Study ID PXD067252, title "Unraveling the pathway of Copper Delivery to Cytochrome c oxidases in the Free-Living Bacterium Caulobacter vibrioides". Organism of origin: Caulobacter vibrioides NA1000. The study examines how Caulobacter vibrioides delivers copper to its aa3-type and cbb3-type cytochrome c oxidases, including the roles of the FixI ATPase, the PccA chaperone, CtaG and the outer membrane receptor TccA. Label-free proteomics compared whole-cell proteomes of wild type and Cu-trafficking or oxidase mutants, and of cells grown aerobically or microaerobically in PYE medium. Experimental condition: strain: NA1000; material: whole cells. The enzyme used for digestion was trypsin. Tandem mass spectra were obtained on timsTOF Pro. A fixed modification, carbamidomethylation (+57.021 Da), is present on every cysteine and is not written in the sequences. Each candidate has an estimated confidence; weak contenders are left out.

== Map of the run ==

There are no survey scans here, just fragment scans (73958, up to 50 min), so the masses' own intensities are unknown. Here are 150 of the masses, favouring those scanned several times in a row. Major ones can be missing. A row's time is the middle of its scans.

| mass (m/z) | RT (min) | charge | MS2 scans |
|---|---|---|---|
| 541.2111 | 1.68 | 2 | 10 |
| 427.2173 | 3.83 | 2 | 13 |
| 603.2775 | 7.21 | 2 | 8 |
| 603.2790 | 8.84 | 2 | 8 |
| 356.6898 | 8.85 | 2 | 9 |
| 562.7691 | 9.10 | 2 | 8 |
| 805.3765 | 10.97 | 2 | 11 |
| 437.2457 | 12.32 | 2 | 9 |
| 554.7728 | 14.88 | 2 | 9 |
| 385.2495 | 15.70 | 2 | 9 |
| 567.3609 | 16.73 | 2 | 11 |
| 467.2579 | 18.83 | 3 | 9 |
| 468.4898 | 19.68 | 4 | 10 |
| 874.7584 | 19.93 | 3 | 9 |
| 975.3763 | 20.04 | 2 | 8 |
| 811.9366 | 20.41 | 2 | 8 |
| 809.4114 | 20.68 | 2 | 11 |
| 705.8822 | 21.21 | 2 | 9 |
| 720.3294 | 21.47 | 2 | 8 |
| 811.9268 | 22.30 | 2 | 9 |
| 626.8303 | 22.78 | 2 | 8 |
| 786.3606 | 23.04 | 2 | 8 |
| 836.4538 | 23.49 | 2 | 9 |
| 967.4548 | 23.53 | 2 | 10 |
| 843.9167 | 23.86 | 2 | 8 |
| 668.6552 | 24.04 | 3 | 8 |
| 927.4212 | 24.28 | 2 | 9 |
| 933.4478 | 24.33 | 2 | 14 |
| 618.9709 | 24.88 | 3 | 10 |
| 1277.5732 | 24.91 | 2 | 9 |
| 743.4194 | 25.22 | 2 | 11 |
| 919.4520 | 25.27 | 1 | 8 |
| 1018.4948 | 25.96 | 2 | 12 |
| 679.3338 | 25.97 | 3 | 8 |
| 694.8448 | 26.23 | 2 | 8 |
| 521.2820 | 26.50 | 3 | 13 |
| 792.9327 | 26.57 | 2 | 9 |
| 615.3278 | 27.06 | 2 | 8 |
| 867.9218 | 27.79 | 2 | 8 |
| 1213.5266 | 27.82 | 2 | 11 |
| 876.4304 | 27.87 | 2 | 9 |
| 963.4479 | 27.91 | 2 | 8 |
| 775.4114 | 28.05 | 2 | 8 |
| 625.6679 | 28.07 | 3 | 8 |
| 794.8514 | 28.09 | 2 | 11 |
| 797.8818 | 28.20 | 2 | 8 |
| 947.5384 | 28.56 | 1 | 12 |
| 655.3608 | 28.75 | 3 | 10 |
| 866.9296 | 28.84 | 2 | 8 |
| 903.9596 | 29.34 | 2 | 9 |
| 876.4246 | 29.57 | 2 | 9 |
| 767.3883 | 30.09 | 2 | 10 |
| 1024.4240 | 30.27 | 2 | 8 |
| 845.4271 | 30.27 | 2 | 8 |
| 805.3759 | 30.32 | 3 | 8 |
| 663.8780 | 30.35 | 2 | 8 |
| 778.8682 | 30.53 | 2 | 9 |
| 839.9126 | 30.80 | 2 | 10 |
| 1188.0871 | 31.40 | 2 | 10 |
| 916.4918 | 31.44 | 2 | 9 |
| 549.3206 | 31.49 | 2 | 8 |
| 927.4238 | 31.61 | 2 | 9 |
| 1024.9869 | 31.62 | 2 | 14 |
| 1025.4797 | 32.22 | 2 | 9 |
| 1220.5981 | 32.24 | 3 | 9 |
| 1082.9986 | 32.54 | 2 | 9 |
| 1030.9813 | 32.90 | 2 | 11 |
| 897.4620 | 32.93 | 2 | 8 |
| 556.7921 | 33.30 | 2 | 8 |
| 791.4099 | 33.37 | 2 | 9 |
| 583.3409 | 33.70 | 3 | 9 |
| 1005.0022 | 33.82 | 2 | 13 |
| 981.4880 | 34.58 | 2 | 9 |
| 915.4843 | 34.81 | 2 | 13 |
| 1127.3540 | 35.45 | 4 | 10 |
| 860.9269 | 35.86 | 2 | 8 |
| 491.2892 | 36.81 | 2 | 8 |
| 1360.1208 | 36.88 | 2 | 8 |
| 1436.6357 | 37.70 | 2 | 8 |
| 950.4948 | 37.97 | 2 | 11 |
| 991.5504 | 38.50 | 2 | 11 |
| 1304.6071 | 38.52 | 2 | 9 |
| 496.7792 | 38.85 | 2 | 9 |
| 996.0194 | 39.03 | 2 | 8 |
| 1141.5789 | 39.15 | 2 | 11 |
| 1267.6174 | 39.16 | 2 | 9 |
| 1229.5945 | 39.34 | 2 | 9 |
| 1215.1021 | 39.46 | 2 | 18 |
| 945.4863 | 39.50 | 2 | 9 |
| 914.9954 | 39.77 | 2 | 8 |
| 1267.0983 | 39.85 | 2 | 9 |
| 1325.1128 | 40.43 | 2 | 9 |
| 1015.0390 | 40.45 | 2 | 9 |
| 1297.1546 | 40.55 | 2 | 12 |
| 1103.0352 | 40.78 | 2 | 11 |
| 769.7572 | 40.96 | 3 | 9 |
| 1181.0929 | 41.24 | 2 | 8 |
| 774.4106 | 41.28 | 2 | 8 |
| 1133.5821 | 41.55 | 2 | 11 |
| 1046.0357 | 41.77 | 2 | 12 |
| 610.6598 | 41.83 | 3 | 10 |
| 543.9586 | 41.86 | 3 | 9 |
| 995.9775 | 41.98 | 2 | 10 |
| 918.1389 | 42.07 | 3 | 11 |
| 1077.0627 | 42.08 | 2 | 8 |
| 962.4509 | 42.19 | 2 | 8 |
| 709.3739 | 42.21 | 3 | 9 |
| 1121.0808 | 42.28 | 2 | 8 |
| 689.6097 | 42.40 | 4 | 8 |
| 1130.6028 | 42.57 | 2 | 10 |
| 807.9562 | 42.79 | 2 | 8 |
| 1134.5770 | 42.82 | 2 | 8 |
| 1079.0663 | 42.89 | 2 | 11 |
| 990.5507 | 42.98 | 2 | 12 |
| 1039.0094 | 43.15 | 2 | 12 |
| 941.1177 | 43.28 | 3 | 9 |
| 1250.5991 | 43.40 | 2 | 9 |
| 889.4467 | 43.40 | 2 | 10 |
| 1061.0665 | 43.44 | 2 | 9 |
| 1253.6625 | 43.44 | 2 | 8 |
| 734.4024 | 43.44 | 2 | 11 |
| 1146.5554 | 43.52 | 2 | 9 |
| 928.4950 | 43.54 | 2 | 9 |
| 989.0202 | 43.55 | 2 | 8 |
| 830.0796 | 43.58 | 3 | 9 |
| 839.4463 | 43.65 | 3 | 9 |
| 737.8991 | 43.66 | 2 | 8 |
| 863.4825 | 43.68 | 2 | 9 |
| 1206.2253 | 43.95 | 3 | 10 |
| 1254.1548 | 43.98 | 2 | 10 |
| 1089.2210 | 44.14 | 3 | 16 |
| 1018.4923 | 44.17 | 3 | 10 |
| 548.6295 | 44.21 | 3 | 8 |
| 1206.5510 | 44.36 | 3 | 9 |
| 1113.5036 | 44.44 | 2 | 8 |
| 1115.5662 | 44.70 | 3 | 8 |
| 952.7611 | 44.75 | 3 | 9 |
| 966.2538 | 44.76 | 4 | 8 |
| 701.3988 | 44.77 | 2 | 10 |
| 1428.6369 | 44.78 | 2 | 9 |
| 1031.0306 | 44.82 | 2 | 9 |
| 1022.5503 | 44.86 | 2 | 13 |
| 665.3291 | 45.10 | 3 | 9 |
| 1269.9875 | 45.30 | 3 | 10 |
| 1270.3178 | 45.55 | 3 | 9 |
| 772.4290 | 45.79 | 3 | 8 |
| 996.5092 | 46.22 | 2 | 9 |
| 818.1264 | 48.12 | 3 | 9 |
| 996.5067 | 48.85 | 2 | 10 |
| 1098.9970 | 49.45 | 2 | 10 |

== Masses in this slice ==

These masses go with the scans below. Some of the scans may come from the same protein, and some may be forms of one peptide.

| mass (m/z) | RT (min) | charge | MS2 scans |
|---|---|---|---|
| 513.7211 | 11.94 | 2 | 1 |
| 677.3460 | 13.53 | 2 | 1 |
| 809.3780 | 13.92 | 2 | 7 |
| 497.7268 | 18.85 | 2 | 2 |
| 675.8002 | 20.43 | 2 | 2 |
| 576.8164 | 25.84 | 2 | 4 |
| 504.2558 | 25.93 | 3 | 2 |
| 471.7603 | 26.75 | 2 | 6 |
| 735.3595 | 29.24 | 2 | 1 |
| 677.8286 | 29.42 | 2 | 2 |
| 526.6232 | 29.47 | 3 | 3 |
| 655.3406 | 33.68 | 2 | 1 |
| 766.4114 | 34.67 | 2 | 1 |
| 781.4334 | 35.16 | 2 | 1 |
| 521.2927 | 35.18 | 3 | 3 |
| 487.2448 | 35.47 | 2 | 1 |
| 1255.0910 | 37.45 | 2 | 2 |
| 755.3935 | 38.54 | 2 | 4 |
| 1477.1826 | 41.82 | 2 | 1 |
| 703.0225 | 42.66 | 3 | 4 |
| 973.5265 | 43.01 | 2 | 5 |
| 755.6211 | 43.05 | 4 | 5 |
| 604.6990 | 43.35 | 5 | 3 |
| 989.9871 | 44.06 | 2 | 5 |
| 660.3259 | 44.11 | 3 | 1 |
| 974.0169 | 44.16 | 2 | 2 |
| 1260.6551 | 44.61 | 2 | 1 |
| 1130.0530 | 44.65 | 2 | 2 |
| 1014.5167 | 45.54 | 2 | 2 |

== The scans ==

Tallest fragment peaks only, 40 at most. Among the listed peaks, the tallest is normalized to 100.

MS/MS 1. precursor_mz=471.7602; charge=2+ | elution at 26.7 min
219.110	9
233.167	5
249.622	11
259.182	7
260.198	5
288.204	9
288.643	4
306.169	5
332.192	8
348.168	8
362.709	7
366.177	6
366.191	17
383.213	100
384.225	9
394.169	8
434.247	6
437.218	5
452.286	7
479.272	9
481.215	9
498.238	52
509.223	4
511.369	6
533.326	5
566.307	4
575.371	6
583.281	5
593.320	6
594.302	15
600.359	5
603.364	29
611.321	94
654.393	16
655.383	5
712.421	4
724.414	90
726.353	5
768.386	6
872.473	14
Candidates, best first:
1) AFLLDHAR (prob. 95%)
Protein: N-succinylarginine dihydrolase 1 (astB1, Q9AAL4)
Peak annotations: 219.110 -> b(2), 249.622 -> y(4)++, 306.169 -> y(5)++, 332.192 -> b(3), 362.709 -> y(6)++, 366.177 -> int LDH, 366.191 -> y(3)-NH3, 383.213 -> y(3), 481.215 -> y(4)-NH3, 498.238 -> y(4), 593.320 -> y(5)-H2O, 594.302 -> y(5)-NH3, 611.321 -> y(5), 724.414 -> y(6), 768.386 -> b(7)

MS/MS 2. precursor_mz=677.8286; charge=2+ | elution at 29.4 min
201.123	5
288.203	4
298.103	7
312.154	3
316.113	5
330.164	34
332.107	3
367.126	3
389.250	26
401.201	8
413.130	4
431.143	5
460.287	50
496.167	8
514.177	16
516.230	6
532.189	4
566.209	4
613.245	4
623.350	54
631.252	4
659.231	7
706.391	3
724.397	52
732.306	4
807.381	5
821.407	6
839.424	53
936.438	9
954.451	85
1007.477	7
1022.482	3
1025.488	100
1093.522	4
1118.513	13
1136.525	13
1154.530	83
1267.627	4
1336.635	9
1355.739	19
Candidates, best first:
1) SLEADDTYATLR (prob. 99%)
Protein: N-succinylarginine dihydrolase 1 (astB1, Q9AAL4)
Peak annotations: 201.123 -> b(2), 288.203 -> y(2), 298.103 -> int EAD-H2O, 312.154 -> b(3)-H2O, 316.113 -> int EAD, 330.164 -> b(3), 332.107 -> int DDT, 389.250 -> y(3), 401.201 -> b(4), 431.143 -> int EADD, 460.287 -> y(4), 516.230 -> b(5), 613.245 -> b(6)-H2O, 623.350 -> y(5), 631.252 -> b(6), 706.391 -> y(6)-H2O, 724.397 -> y(6), 732.306 -> b(7), 821.407 -> y(7)-H2O, 839.424 -> y(7), 936.438 -> y(8)-H2O, 954.451 -> y(8), 1007.477 -> y(9)-H2O, 1025.488 -> y(9), 1136.525 -> y(10)-H2O, 1154.530 -> y(10)

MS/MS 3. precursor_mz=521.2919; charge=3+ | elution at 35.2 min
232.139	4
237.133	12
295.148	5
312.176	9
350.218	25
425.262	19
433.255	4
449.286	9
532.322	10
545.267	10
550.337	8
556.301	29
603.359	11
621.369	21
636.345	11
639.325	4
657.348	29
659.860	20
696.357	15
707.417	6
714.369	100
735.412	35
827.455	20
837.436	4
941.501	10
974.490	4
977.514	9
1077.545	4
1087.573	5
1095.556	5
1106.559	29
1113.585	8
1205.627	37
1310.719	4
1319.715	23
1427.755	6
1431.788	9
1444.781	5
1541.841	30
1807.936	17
Candidates, best first:
1) VHLVTANLGTMLHR (prob. 99%)
Protein: N-succinylarginine dihydrolase 1 (astB1, Q9AAL4)
Peak annotations: 237.133 -> b(2), 295.148 -> y(2)-NH3, 312.176 -> y(2), 350.218 -> b(3), 425.262 -> y(3), 449.286 -> b(4), 532.322 -> b(5)-H2O, 550.337 -> b(5), 556.301 -> y(4), 603.359 -> b(6)-H2O, 621.369 -> b(6), 657.348 -> y(5), 696.357 -> y(6)-H2O, 707.417 -> a(7), 714.369 -> y(6), 735.412 -> b(7), 827.455 -> y(7), 941.501 -> y(8), 1113.585 -> y(10), 1444.781 -> y(13)-H2O

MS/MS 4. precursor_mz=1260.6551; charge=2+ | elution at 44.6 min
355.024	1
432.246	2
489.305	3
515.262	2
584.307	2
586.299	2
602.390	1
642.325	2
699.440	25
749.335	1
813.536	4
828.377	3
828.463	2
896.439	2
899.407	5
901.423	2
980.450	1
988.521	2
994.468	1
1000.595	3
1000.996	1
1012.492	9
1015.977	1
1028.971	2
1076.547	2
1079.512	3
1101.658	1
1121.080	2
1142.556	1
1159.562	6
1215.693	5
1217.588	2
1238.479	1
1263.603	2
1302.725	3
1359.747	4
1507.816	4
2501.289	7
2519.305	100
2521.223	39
Candidates, best first: unassigned
Seems to contain ions of: AEAQLAEDAIFGSNTSTLPITGLAK (2+), giving 489.305 -> y(5), 584.307 -> b(6), 602.390 -> y(6), 699.440 -> y(7), 828.377 -> b(8), 899.407 -> b(9), 1012.492 -> b(10), 1101.658 -> y(11), 1159.562 -> b(11), 1215.693 -> y(12), 1302.725 -> y(13), 1359.747 -> y(14)

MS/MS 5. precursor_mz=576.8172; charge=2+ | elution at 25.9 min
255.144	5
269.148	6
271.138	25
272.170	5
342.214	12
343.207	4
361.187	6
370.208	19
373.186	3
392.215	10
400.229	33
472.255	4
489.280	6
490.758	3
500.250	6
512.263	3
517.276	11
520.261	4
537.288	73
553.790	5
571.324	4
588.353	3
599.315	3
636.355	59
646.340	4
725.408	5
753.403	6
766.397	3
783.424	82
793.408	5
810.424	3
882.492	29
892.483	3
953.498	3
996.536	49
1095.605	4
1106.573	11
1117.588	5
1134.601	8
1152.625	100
Candidates, best first:
1) GVNVFVHGAPR (prob. 99%)
Protein: N-succinylarginine dihydrolase 1 (astB1, Q9AAL4)
Peak annotations: 255.144 -> y(2)-NH3, 269.148 -> y(5)++, 271.138 -> b(3), 272.170 -> y(2), 342.214 -> a(4), 343.207 -> y(3), 361.187 -> int NVF, 370.208 -> b(4), 392.215 -> y(7)++, 400.229 -> y(4), 489.280 -> a(5), 500.250 -> b(5)-NH3, 517.276 -> b(5), 520.261 -> y(5)-NH3, 537.288 -> y(5), 599.315 -> b(6)-NH3, 636.355 -> y(6), 725.408 -> a(7), 753.403 -> b(7), 766.397 -> y(7)-NH3, 783.424 -> y(7), 810.424 -> b(8), 882.492 -> y(8), 996.536 -> y(9), 1095.605 -> y(10), 1152.625 -> precursor

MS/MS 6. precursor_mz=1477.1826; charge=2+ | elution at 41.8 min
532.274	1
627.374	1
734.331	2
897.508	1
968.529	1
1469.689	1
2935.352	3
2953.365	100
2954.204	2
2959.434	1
Candidates, best first:
1) GELLTIAQAAGMNEAQFNSCLSDENAAK (prob. 60%)
Protein: Thiol:disulfide interchange protein dsbA (CCNA_00379, A0A0H3C562), if the peptide is right
Peak annotations: 532.274 -> y(5), 627.374 -> b(6), 734.331 -> y(7), 897.508 -> b(9), 2953.365 -> precursor

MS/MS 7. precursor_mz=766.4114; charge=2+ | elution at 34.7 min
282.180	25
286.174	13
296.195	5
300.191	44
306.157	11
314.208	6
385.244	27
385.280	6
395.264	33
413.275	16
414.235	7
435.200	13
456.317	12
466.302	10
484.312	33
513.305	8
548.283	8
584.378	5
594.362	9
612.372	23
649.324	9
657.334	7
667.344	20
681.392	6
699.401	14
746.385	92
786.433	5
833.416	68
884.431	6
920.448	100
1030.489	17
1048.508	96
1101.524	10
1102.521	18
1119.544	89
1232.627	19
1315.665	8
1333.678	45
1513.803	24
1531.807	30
Candidates, best first:
1) VVTLAQSSPTLEMR (prob. 99%)
Protein: Arginine N-succinyltransferase, beta chain (CCNA_01678, A0A0H3CA03)
Peak annotations: 282.180 -> b(3)-H2O, 286.174 -> int TLA, 296.195 -> int VTL-H2O, 300.191 -> b(3), 306.157 -> y(2), 314.208 -> int VTL, 385.244 -> int VTLA, 385.280 -> a(4), 395.264 -> b(4)-H2O, 413.275 -> b(4), 414.235 -> int TLAQ, 435.200 -> y(3), 456.317 -> a(5), 466.302 -> b(5)-H2O, 484.312 -> b(5), 548.283 -> y(4), 584.378 -> a(6), 594.362 -> b(6)-H2O, 612.372 -> b(6), 667.344 -> y(12)++, 681.392 -> b(7)-H2O, 699.401 -> b(7), 746.385 -> y(6), 786.433 -> b(8), 833.416 -> y(7), 920.448 -> y(8), 1030.489 -> y(9)-H2O, 1048.508 -> y(9), 1101.524 -> y(10)-H2O, 1102.521 -> y(10)-NH3, 1119.544 -> y(10), 1232.627 -> y(11), 1315.665 -> y(12)-H2O, 1333.678 -> y(12), 1531.807 -> precursor

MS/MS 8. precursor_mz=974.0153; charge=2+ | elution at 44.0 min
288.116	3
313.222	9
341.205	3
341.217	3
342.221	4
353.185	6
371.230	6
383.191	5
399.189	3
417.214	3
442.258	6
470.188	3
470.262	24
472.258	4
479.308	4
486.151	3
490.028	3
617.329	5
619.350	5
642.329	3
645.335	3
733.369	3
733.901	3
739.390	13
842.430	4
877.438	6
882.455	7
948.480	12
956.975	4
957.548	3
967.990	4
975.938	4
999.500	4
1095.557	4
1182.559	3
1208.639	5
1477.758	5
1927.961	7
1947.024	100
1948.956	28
Candidates, best first:
1) LAGVQ[+0.9840]PTALFAMQSAEAIK (prob. 90%)
Protein: N-succinylarginine dihydrolase 1 (astB1, Q9AAL4)
Peak annotations: 288.116 -> int SAE, 313.222 -> y(3)-H2O, 341.217 -> b(4), 383.191 -> int GVQ[+0.9840]P, 399.189 -> int Q[+0.9840]PTA, 442.258 -> y(4)-H2O, 470.262 -> b(5), 739.390 -> b(8), 877.438 -> y(8), 948.480 -> y(9), 1095.557 -> y(10), 1208.639 -> y(11), 1477.758 -> y(14), 1947.024 -> precursor

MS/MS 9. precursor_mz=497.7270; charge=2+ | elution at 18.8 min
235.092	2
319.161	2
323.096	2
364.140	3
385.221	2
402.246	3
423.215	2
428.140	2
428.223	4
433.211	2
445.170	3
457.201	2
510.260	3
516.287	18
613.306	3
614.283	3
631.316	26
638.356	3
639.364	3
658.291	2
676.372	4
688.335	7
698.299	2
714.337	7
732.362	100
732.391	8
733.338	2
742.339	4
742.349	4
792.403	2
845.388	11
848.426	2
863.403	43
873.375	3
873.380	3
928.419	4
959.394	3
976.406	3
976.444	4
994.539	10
Candidates, best first:
1) MMTDNNIR (prob. 99%)
Protein: Thiol:disulfide interchange protein dsbA (CCNA_00379, A0A0H3C562)
Peak annotations: 235.092 -> a(2), 364.140 -> b(3), 385.221 -> y(3)-NH3, 402.246 -> y(3), 445.170 -> int TDNN, 457.201 -> int DNNI, 516.287 -> y(4), 613.306 -> y(5)-H2O, 614.283 -> y(5)-NH3, 631.316 -> y(5), 732.362 -> y(6), 845.388 -> y(7)-H2O, 863.403 -> y(7)

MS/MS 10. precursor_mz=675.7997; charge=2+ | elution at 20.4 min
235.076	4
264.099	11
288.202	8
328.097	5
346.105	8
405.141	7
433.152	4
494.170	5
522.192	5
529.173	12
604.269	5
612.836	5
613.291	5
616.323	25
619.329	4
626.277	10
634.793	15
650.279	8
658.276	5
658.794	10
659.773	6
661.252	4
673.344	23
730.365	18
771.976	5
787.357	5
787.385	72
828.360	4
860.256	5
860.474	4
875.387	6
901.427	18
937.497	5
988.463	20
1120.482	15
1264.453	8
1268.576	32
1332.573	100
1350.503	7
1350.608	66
Candidates, best first:
1) QSM[+15.9949]SNGGGPACLR (prob. 99%)
Protein: N-succinylarginine dihydrolase 1 (astB1, Q9AAL4)
Peak annotations: 288.202 -> y(2), 346.105 -> b(3)-NH3, 616.323 -> y(5), 673.344 -> y(6), 730.365 -> y(7), 787.385 -> y(8), 901.427 -> y(9), 988.463 -> y(10)

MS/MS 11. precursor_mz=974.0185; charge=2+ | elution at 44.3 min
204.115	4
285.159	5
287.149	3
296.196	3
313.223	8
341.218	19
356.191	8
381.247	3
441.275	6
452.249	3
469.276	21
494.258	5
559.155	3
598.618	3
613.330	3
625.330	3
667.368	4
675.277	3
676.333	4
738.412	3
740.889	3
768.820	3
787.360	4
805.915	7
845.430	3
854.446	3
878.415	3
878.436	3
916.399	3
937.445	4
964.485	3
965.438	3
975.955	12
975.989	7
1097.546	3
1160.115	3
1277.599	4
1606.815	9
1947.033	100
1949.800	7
Candidates, best first: no reliable match

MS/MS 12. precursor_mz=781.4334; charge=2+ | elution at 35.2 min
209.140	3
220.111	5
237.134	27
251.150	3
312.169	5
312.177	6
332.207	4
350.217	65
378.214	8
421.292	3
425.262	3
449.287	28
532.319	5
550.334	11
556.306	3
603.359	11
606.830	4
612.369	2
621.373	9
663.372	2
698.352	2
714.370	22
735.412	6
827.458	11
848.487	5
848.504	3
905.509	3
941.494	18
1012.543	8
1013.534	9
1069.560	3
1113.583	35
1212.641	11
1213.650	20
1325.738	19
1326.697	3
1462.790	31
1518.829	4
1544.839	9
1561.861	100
The same neutral mass as scan 3, at another charge and at about the same time. The peaks in common include that scan's b(7), y(2), y(3), y(4), y(6), y(7), y(8) and y(10).
Candidates, best first:
1) VHLVTANLGTMLHR (prob. 99%)
Protein: N-succinylarginine dihydrolase 1 (astB1, Q9AAL4)
Peak annotations: 209.140 -> a(2), 237.134 -> b(2), 251.150 -> int HL, 312.177 -> y(2), 332.207 -> b(3)-H2O, 350.217 -> b(3), 421.292 -> a(4), 425.262 -> y(3), 449.287 -> b(4), 532.319 -> b(5)-H2O, 550.334 -> b(5), 556.306 -> y(4), 603.359 -> b(6)-H2O, 606.830 -> y(11)++, 621.373 -> b(6), 663.372 -> y(12)++, 714.370 -> y(6), 735.412 -> b(7), 827.458 -> y(7), 848.504 -> b(8), 905.509 -> b(9), 941.494 -> y(8), 1012.543 -> y(9), 1113.583 -> y(10), 1212.641 -> y(11), 1325.738 -> y(12), 1462.790 -> y(13), 1561.861 -> precursor

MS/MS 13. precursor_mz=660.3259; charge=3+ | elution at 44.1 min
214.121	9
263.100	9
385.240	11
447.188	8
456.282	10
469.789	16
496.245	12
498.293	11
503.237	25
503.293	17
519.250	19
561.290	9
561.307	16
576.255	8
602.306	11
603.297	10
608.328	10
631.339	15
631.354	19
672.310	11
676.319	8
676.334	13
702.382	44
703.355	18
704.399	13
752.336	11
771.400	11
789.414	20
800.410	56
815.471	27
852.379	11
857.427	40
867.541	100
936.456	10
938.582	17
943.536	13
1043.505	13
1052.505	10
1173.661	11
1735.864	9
Candidates, best first:
1) YQGLVDLFDAGPTVACPR (prob. 99%)
Protein: Arginine N-succinyltransferase, beta chain (CCNA_01678, A0A0H3CA03)
Peak annotations: 503.237 -> y(4), 561.307 -> b(5), 602.306 -> y(5), 676.334 -> b(6), 703.355 -> y(6), 771.400 -> b(7)-H2O, 789.414 -> b(7), 800.410 -> y(7), 857.427 -> y(8), 1043.505 -> y(10)
Probably co-isolated: VDNLM[+15.9949]YAITQLAQTNLR (3+), giving 503.293 -> y(4), 631.354 -> y(5), 815.471 -> y(7), 936.456 -> b(8), 943.536 -> y(8)

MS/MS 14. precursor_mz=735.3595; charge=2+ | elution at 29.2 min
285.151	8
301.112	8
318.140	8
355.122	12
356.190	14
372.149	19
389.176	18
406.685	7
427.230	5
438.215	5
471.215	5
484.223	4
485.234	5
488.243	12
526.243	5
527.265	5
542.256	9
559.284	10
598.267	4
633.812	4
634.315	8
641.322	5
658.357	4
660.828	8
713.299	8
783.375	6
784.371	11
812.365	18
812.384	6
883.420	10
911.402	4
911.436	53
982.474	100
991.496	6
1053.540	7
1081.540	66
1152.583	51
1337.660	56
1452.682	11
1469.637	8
Candidates, best first:
1) AGAFHNDVVAVANAN (prob. 99%)
Protein: N-succinylarginine dihydrolase 1 (astB1, Q9AAL4)
Peak annotations: 301.112 -> y(3)-NH3, 318.140 -> y(3), 356.190 -> int AVAN, 372.149 -> y(4)-NH3, 389.176 -> y(4), 406.685 -> b(8)++, 471.215 -> y(5)-NH3, 484.223 -> b(5), 488.243 -> y(5), 542.256 -> y(6)-NH3, 559.284 -> y(6), 598.267 -> b(6), 633.812 -> b(13)++, 641.322 -> y(7)-NH3, 658.357 -> y(7), 660.828 -> b(14)-NH3++, 713.299 -> b(7), 784.371 -> a(8), 812.365 -> b(8), 911.436 -> b(9), 982.474 -> b(10), 1053.540 -> a(11), 1081.540 -> b(11), 1152.583 -> b(12), 1337.660 -> b(14)

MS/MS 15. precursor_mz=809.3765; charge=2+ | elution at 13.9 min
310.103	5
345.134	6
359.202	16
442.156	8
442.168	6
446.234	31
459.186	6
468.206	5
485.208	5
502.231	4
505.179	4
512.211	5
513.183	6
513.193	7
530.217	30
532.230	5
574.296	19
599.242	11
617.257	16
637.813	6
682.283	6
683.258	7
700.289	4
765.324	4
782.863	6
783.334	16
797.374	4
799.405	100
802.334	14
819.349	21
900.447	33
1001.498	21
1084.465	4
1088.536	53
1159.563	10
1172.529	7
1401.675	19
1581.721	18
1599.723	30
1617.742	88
Candidates, best first:
1) TDQNASTTPQGASPSR (prob. 99%)
Protein: Acyl-CoA thioesterase II (CCNA_01877, A0A0H3C8E4)
Peak annotations: 359.202 -> y(3), 442.156 -> b(4)-NH3, 446.234 -> y(4), 459.186 -> b(4), 512.211 -> b(5)-H2O, 513.193 -> b(5)-NH3, 530.217 -> b(5), 574.296 -> y(6), 599.242 -> b(6)-H2O, 617.257 -> b(6), 700.289 -> b(7)-H2O, 799.405 -> y(8), 802.334 -> b(8)-NH3, 819.349 -> b(8), 900.447 -> y(9), 1001.498 -> y(10), 1084.465 -> b(11)-NH3, 1088.536 -> y(11), 1159.563 -> y(12), 1172.529 -> b(12), 1401.675 -> y(14), 1617.742 -> precursor

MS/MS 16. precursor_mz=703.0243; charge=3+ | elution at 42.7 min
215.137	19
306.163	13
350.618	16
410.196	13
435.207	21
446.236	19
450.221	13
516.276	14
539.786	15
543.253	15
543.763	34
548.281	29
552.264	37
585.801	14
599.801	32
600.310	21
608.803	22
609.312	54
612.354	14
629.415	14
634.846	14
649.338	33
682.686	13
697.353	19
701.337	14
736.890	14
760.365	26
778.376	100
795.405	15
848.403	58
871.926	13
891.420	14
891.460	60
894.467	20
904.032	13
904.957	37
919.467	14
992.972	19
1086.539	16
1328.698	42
Candidates, best first:
1) LWPHGQEPGTLLETLEMR (prob. 90%)
Protein: Acyl-CoA thioesterase II (CCNA_01877, A0A0H3C8E4)
Peak annotations: 215.137 -> int TL, 306.163 -> y(2), 435.207 -> y(3), 446.236 -> y(7)++, 516.276 -> b(4)-H2O, 543.253 -> b(10)-H2O++, 543.763 -> b(10)-NH3++, 548.281 -> y(4), 552.264 -> b(10)++, 599.801 -> b(11)-H2O++, 608.803 -> b(11)++, 649.338 -> y(5), 697.353 -> precursor-NH3+++, 760.365 -> y(6)-H2O, 778.376 -> y(6), 848.403 -> b(7), 891.460 -> y(7)

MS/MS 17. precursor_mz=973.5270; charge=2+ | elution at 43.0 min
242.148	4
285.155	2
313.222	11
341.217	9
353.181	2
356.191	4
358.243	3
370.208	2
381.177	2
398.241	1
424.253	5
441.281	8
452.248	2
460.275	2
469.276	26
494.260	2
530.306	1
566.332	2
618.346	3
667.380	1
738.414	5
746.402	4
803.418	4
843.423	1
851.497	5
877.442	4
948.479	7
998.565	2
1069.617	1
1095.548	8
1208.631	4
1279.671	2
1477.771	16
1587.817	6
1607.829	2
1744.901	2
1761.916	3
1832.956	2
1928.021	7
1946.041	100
Compared with scan 8, this peptide measures about 0.98 Da lighter. Shared peaks include that scan's b(4), y(8), y(9), y(10), y(11) and y(14). Shifted by that mass: scan 8's b(5) to 469.276, b(8) to 738.414.
Candidates, best first:
1) LAGVQPTALFAMQSAEAIK (prob. 99%)
Protein: N-succinylarginine dihydrolase 1 (astB1, Q9AAL4)
Peak annotations: 242.148 -> b(3), 285.155 -> int GVQ, 313.222 -> y(3)-H2O, 341.217 -> b(4), 356.191 -> int AGVQ, 441.281 -> a(5), 452.248 -> b(5)-NH3, 460.275 -> y(4), 469.276 -> b(5), 566.332 -> b(6), 618.346 -> y(6), 667.380 -> b(7), 738.414 -> b(8), 746.402 -> y(7), 803.418 -> y(15)++, 851.497 -> b(9), 877.442 -> y(8), 948.479 -> y(9), 998.565 -> b(10), 1095.548 -> y(10), 1208.631 -> y(11), 1279.671 -> y(12), 1477.771 -> y(14), 1587.817 -> y(15)-H2O, 1744.901 -> y(17)-NH3, 1761.916 -> y(17), 1832.956 -> y(18), 1946.041 -> precursor

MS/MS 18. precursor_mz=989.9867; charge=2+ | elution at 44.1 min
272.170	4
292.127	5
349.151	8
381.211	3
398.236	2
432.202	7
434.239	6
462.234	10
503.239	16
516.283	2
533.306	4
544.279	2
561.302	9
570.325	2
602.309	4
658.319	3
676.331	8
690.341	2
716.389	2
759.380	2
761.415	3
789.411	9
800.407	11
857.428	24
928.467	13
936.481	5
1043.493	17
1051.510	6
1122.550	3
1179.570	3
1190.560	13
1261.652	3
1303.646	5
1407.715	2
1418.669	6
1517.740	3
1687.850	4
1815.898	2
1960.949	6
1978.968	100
The same neutral mass as scan 13, at another charge and at about the same time. The peaks in common include that scan's b(5), b(6), b(7), y(4), y(5), y(7), y(8) and y(10).
Candidates, best first:
1) YQGLVDLFDAGPTVACPR (prob. 99%)
Protein: Arginine N-succinyltransferase, beta chain (CCNA_01678, A0A0H3CA03)
Peak annotations: 272.170 -> y(2), 292.127 -> b(2), 349.151 -> b(3), 398.236 -> int QGLV, 432.202 -> y(3), 434.239 -> a(4), 462.234 -> b(4), 503.239 -> y(4), 533.306 -> a(5), 544.279 -> b(5)-NH3, 561.302 -> b(5), 602.309 -> y(5), 658.319 -> b(6)-H2O, 676.331 -> b(6), 759.380 -> y(14)++, 761.415 -> a(7), 789.411 -> b(7), 800.407 -> y(7), 857.428 -> y(8), 928.467 -> y(9), 936.481 -> b(8), 1043.493 -> y(10), 1051.510 -> b(9), 1122.550 -> b(10), 1179.570 -> b(11), 1190.560 -> y(11), 1303.646 -> y(12), 1418.669 -> y(13), 1517.740 -> y(14), 1687.850 -> y(16), 1815.898 -> y(17), 1978.968 -> precursor

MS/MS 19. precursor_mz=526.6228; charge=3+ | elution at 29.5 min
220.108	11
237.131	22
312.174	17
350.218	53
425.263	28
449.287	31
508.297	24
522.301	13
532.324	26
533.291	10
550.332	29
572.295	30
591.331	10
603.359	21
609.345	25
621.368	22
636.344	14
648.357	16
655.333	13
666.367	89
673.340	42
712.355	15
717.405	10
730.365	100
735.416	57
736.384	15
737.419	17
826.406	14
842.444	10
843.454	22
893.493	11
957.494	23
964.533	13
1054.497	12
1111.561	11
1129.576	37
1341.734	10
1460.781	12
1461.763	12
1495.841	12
Compared with scan 3, this peptide measures about 15.99 Da heavier. The peaks in common include that scan's b(2), b(3), b(4), b(5), b(6), b(7), y(2) and y(3). Shifted by that mass: scan 3's y(4) to 572.295, y(5) to 673.340, y(6) to 730.365, y(7) to 843.454, y(8) to 957.494.
Candidates, best first:
1) VHLVTANLGTM[+15.9949]LHR (prob. 99%)
Protein: N-succinylarginine dihydrolase 1 (astB1, Q9AAL4)
Peak annotations: 237.131 -> b(2), 312.174 -> y(2), 350.218 -> b(3), 425.263 -> y(3), 449.287 -> b(4), 508.297 -> y(4)-CH4SO, 532.324 -> b(5)-H2O, 550.332 -> b(5), 572.295 -> y(4), 603.359 -> b(6)-H2O, 609.345 -> y(5)-CH4SO, 621.368 -> b(6), 655.333 -> y(5)-H2O, 666.367 -> y(6)-CH4SO, 673.340 -> y(5), 712.355 -> y(6)-H2O, 717.405 -> b(7)-H2O, 730.365 -> y(6), 735.416 -> b(7), 843.454 -> y(7), 893.493 -> y(8)-CH4SO, 957.494 -> y(8), 964.533 -> y(9)-CH4SO, 1111.561 -> y(10)-H2O, 1129.576 -> y(10), 1341.734 -> y(12), 1460.781 -> y(13)-H2O, 1461.763 -> y(13)-NH3

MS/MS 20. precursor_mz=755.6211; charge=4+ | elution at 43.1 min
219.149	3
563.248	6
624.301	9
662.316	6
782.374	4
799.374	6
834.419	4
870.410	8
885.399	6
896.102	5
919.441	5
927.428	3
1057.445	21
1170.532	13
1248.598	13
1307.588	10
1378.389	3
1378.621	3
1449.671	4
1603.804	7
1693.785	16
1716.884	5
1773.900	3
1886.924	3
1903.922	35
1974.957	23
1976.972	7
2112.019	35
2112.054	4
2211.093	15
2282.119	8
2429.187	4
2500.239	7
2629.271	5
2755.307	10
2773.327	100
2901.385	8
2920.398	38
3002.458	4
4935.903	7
Candidates, best first:
1) VFSGEAFAVHAPLPFAAHLGDEGAANHMR (prob. 99%)
Protein: N-succinylarginine dihydrolase 1 (astB1, Q9AAL4)
Peak annotations: 219.149 -> a(2), 885.399 -> y(8), 896.102 -> y(26)+++, 1057.445 -> y(10), 1170.532 -> y(11), 1307.588 -> y(12), 1378.621 -> y(13), 1449.671 -> y(14), 1693.785 -> y(16), 1903.922 -> y(18), 1974.957 -> y(19), 2112.019 -> y(20), 2211.093 -> y(21), 2282.119 -> y(22), 2429.187 -> y(23), 2500.239 -> y(24), 2629.271 -> y(25), 2755.307 -> y(27)-H2O, 2773.327 -> y(27), 2920.398 -> y(28)

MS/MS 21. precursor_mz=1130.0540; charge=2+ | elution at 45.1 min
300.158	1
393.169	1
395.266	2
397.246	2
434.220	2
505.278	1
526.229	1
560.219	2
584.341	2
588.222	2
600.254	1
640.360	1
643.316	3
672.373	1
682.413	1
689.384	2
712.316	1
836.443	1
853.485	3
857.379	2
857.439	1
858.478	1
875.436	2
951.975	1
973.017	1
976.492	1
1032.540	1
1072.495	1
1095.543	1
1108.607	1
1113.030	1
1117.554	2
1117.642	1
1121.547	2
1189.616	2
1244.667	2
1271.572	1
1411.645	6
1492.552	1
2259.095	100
Candidates, best first:
1) LGGEEGGEQTLAQ[+0.9840]LDAAIAEASK (prob. 70%)
2) LGGEEGGEQ[+0.9840]TLAQLDAAIAEASK (prob. 10%)
Protein: Thiol:disulfide interchange protein dsbA (CCNA_00379, A0A0H3C562), if the peptide is right
Peak annotations under the best match: 434.220 -> y(4), 600.254 -> b(7), 689.384 -> y(7), 857.379 -> b(9), 857.439 -> y(9)-H2O, 875.436 -> y(9), 951.975 -> y(19)++, 1117.554 -> y(11), 1121.547 -> precursor-NH3++, 1271.572 -> b(13), 2259.095 -> precursor

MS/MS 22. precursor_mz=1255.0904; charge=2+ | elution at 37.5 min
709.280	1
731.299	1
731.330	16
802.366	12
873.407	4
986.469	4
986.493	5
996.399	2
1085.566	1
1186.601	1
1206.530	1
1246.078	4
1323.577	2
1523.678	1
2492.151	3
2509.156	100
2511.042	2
Candidates, best first:
1) AASSASSM[+15.9949]WTANAATVLAAPDTADGR (prob. 90%)
Protein: N-succinylarginine dihydrolase 1 (astB1, Q9AAL4)
Peak annotations: 709.280 -> b(8), 731.330 -> y(7), 802.366 -> y(8), 873.407 -> y(9), 986.493 -> y(10), 996.399 -> b(10), 1085.566 -> y(11), 1186.601 -> y(12), 1246.078 -> precursor-H2O++, 1323.577 -> b(14), 1523.678 -> b(16), 2509.156 -> precursor

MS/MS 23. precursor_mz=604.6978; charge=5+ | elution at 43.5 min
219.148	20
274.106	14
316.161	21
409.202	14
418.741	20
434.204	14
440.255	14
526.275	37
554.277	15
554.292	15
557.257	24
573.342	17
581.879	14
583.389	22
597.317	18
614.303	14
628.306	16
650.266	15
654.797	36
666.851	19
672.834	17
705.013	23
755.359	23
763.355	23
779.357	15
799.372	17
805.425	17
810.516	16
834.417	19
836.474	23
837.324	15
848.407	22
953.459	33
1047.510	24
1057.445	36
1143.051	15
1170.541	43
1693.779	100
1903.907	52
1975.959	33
Same neutral mass as scan 20, at another charge and at about the same time. Recurring here: that scan's y(10), y(11), y(16) and y(18).
Candidates, best first:
1) VFSGEAFAVHAPLPFAAHLGDEGAANHMR (prob. 60%)
Protein: N-succinylarginine dihydrolase 1 (astB1, Q9AAL4), if the peptide is right
Peak annotations: 219.148 -> a(2), 316.161 -> b(3)-H2O, 434.204 -> y(8)-H2O++, 557.257 -> y(4), 628.306 -> y(5), 1047.510 -> y(20)-H2O++, 1057.445 -> y(10), 1170.541 -> y(11), 1693.779 -> y(16), 1903.907 -> y(18)

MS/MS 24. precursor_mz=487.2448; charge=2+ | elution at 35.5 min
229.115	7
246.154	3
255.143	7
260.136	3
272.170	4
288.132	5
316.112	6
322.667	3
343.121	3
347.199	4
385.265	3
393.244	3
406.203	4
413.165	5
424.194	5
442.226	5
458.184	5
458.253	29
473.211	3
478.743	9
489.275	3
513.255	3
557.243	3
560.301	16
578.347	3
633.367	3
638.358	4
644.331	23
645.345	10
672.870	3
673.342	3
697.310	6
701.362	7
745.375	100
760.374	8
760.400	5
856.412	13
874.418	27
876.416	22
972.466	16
Candidates, best first:
1) VETWWPR (prob. 99%)
Protein: N-succinylarginine dihydrolase 1 (astB1, Q9AAL4)
Peak annotations: 229.115 -> b(2), 255.143 -> y(2)-NH3, 260.136 -> int TW-CO, 272.170 -> y(2), 288.132 -> int TW, 322.667 -> y(4)++, 458.253 -> y(3), 644.331 -> y(4), 745.375 -> y(5), 856.412 -> y(6)-H2O, 874.418 -> y(6)

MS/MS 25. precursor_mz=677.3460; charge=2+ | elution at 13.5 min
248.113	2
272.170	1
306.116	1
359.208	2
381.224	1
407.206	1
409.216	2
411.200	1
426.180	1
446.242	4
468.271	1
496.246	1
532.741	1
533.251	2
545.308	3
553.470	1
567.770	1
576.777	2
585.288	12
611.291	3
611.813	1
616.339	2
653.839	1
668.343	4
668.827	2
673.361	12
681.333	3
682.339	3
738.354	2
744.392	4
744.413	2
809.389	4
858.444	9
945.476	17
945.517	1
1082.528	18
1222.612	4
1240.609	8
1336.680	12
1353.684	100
Candidates, best first:
1) IASHSNAGAVSSPR (prob. 99%)
Protein: N-succinylarginine dihydrolase 1 (astB1, Q9AAL4)
Peak annotations: 272.170 -> y(2), 359.208 -> y(3), 381.224 -> a(4), 409.216 -> b(4), 446.242 -> y(4), 496.246 -> b(5), 533.251 -> b(12)-NH3++, 545.308 -> y(5), 576.777 -> y(12)-NH3++, 585.288 -> y(12)++, 616.339 -> y(6), 668.343 -> precursor-H2O++, 668.827 -> precursor-NH3++, 673.361 -> y(7), 681.333 -> b(7), 738.354 -> b(8), 744.392 -> y(8), 809.389 -> b(9), 858.444 -> y(9), 945.476 -> y(10), 1082.528 -> b(12), 1222.612 -> y(13)-H2O, 1240.609 -> y(13), 1353.684 -> precursor

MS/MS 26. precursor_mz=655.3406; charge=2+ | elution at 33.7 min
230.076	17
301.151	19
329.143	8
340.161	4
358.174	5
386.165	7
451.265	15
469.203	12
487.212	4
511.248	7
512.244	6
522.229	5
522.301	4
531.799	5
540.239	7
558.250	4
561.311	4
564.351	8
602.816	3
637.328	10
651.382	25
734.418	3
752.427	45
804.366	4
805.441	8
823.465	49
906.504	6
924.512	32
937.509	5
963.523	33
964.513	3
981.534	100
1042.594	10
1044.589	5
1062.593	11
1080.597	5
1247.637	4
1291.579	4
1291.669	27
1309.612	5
Candidates, best first: unidentified

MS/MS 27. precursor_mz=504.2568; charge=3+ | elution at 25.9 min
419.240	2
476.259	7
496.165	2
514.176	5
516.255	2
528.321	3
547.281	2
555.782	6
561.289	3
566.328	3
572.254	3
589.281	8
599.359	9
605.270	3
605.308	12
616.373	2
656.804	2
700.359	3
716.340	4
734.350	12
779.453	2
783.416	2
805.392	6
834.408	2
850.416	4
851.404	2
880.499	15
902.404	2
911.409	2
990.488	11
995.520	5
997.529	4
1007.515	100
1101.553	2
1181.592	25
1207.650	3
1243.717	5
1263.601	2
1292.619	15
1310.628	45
Against scan 2, the neutral mass is about 156.11 Da heavier. Shifted by that mass: scan 2's y(5) to 779.453 (y(6) here), y(6) to 880.499 (y(7) here), y(7) to 995.520 (y(8) here), y(9) to 1181.592 (y(10) here), y(10) to 1310.628 (y(11) here).
Candidates, best first:
1) SLEADDTYATLRR (prob. 99%)
Protein: N-succinylarginine dihydrolase 1 (astB1, Q9AAL4)
Peak annotations: 528.321 -> y(4)-NH3, 555.782 -> y(9)++, 599.359 -> y(5)-NH3, 779.453 -> y(6), 880.499 -> y(7), 995.520 -> y(8), 1181.592 -> y(10), 1292.619 -> y(11)-H2O, 1310.628 -> y(11)

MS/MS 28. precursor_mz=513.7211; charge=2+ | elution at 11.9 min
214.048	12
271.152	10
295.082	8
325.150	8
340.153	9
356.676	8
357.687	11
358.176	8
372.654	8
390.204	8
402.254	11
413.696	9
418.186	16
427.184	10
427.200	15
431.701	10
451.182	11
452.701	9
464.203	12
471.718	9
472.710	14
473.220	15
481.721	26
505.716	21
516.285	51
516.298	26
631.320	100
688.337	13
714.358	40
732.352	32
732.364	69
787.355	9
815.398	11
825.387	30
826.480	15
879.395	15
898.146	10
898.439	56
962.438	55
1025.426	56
Relative to scan 9, the neutral mass is about 31.99 Da heavier. The peaks in common include that scan's y(3), y(4), y(5) and y(6).
Candidates, best first:
1) M[+15.9949]M[+15.9949]TDNNIR (prob. 99%)
Protein: Thiol:disulfide interchange protein dsbA (CCNA_00379, A0A0H3C562)
Peak annotations: 295.082 -> b(2), 357.687 -> y(6)-H2O++, 358.176 -> y(6)-NH3++, 402.254 -> y(3), 481.721 -> precursor-CH4SO++, 516.285 -> y(4), 631.320 -> y(5), 714.358 -> y(6)-H2O, 732.364 -> y(6), 815.398 -> y(7)-CH4SO, 879.395 -> y(7)

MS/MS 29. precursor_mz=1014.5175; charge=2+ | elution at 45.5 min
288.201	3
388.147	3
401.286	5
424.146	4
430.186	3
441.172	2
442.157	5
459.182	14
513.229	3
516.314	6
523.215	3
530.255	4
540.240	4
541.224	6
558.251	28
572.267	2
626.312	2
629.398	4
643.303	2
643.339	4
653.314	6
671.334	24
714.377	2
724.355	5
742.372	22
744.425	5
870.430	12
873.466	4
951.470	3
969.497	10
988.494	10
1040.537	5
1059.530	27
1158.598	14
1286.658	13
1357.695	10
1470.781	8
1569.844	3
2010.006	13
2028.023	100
Candidates, best first:
1) GSDQAVLAQVADEDLDLLR (prob. 99%)
Protein: N-succinylarginine dihydrolase 1 (astB1, Q9AAL4)
Peak annotations: 288.201 -> y(2), 388.147 -> b(4), 401.286 -> y(3), 441.172 -> b(5)-H2O, 442.157 -> b(5)-NH3, 459.182 -> b(5), 516.314 -> y(4), 530.255 -> a(6), 540.240 -> b(6)-H2O, 541.224 -> b(6)-NH3, 558.251 -> b(6), 629.398 -> y(5), 643.339 -> a(7), 671.334 -> b(7), 714.377 -> a(8), 724.355 -> b(8)-H2O, 742.372 -> b(8), 744.425 -> y(6), 870.430 -> b(9), 873.466 -> y(7), 969.497 -> b(10), 988.494 -> y(8), 1040.537 -> b(11), 1059.530 -> y(9), 1158.598 -> y(10), 1286.658 -> y(11), 1357.695 -> y(12), 1470.781 -> y(13), 1569.844 -> y(14), 2028.023 -> precursor

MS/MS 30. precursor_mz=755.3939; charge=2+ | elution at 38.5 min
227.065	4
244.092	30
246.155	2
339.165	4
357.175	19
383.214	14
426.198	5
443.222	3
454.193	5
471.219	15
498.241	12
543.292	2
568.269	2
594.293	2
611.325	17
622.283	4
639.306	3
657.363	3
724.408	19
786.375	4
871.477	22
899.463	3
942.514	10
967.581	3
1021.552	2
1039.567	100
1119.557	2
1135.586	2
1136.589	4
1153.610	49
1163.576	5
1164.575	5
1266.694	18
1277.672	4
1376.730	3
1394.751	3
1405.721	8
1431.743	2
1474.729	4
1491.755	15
Against scan 1, this peptide measures about 567.27 Da heavier. Recurring here: that scan's y(3), y(4), y(5) and y(6). Moved by the same mass: that scan's b(2) to 786.375 (b(7) here), b(3) to 899.463 (b(8) here).
Candidates, best first:
1) DQINPAFLLDHAR (prob. 99%)
Protein: N-succinylarginine dihydrolase 1 (astB1, Q9AAL4)
Peak annotations: 227.065 -> b(2)-NH3, 244.092 -> b(2), 246.155 -> y(2), 339.165 -> b(3)-H2O, 357.175 -> b(3), 383.214 -> y(3), 443.222 -> a(4), 454.193 -> b(4)-NH3, 471.219 -> b(4), 498.241 -> y(4), 568.269 -> b(5), 594.293 -> y(5)-NH3, 611.325 -> y(5), 622.283 -> b(6)-NH3, 639.306 -> b(6), 657.363 -> int PAFLLD, 724.408 -> y(6), 786.375 -> b(7), 871.477 -> y(7), 899.463 -> b(8), 942.514 -> y(8), 1021.552 -> y(9)-H2O, 1039.567 -> y(9), 1136.589 -> y(10)-NH3, 1153.610 -> y(10), 1266.694 -> y(11), 1376.730 -> y(12)-H2O, 1394.751 -> y(12)

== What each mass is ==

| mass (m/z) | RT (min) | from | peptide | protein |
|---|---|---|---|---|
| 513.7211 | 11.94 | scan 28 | M[+15.9949]M[+15.9949]TDNNIR | Thiol:disulfide interchange protein dsbA (A0A0H3C562) |
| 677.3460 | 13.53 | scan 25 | IASHSNAGAVSSPR | astB1 |
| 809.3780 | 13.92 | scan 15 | TDQNASTTPQGASPSR | Acyl-CoA thioesterase II (A0A0H3C8E4) |
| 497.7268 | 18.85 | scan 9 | MMTDNNIR | Thiol:disulfide interchange protein dsbA (A0A0H3C562) |
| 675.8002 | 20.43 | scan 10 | QSM[+15.9949]SNGGGPACLR | astB1 |
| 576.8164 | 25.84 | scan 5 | GVNVFVHGAPR | astB1 |
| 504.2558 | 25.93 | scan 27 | SLEADDTYATLRR | astB1 |
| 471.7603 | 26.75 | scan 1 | AFLLDHAR | astB1 |
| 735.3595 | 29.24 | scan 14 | AGAFHNDVVAVANAN | astB1 |
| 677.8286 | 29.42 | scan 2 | SLEADDTYATLR | astB1 |
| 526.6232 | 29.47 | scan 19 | VHLVTANLGTM[+15.9949]LHR | astB1 |
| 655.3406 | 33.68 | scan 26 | unassigned | - |
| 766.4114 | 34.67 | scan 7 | VVTLAQSSPTLEMR | Arginine N-succinyltransferase, beta chain (A0A0H3CA03) |
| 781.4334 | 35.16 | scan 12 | VHLVTANLGTMLHR | astB1 |
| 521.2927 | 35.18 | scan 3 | VHLVTANLGTMLHR | astB1 |
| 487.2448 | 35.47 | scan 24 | VETWWPR | astB1 |
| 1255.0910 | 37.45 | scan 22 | AASSASSM[+15.9949]WTANAATVLAAPDTADGR | astB1 |
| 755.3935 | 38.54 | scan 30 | DQINPAFLLDHAR | astB1 |
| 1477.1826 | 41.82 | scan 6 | GELLTIAQAAGMNEAQFNSCLSDENAAK (uncertain) | Thiol:disulfide interchange protein dsbA (A0A0H3C562), if the peptide is right |
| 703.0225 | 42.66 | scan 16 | LWPHGQEPGTLLETLEMR | Acyl-CoA thioesterase II (A0A0H3C8E4) |
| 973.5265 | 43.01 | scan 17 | LAGVQPTALFAMQSAEAIK | astB1 |
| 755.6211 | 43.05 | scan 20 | VFSGEAFAVHAPLPFAAHLGDEGAANHMR | astB1 |
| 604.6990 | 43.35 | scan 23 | VFSGEAFAVHAPLPFAAHLGDEGAANHMR (uncertain) | astB1, if the peptide is right |
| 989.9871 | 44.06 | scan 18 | YQGLVDLFDAGPTVACPR | Arginine N-succinyltransferase, beta chain (A0A0H3CA03) |
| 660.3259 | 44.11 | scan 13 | YQGLVDLFDAGPTVACPR | Arginine N-succinyltransferase, beta chain (A0A0H3CA03) |
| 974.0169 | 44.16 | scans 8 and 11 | LAGVQ[+0.9840]PTALFAMQSAEAIK | astB1 |
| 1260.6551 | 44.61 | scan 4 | unassigned | - |
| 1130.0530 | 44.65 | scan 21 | LGGEEGGEQTLAQ[+0.9840]LDAAIAEASK (uncertain) | Thiol:disulfide interchange protein dsbA (A0A0H3C562), if the peptide is right |
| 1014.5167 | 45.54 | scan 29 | GSDQAVLAQVADEDLDLLR | astB1 |

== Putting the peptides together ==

- Scans 1, 2, 3, 5, 8, 10, 12, 14, 17, 19, 20, 22, 24, 25, 27, 29 and 30: 14 peptides of N-succinylarginine dihydrolase 1 (astB1, Q9AAL4). These scans cover residues 25-38, 79-179, 188-198, 217-250, 345-357, 368-380 and 388-394 of its 426 residues. Scan 23 may belong here too.
- Scans 7, 13 and 18: 2 peptides of Arginine N-succinyltransferase, beta chain (CCNA_01678, A0A0H3CA03). These scans cover residues 91-104 and 246-263 of its 334 residues.
- Scans 15 and 16: 2 peptides of Acyl-CoA thioesterase II (CCNA_01877, A0A0H3C8E4). These scans cover residues 2-17 and 148-165 of its 286 residues.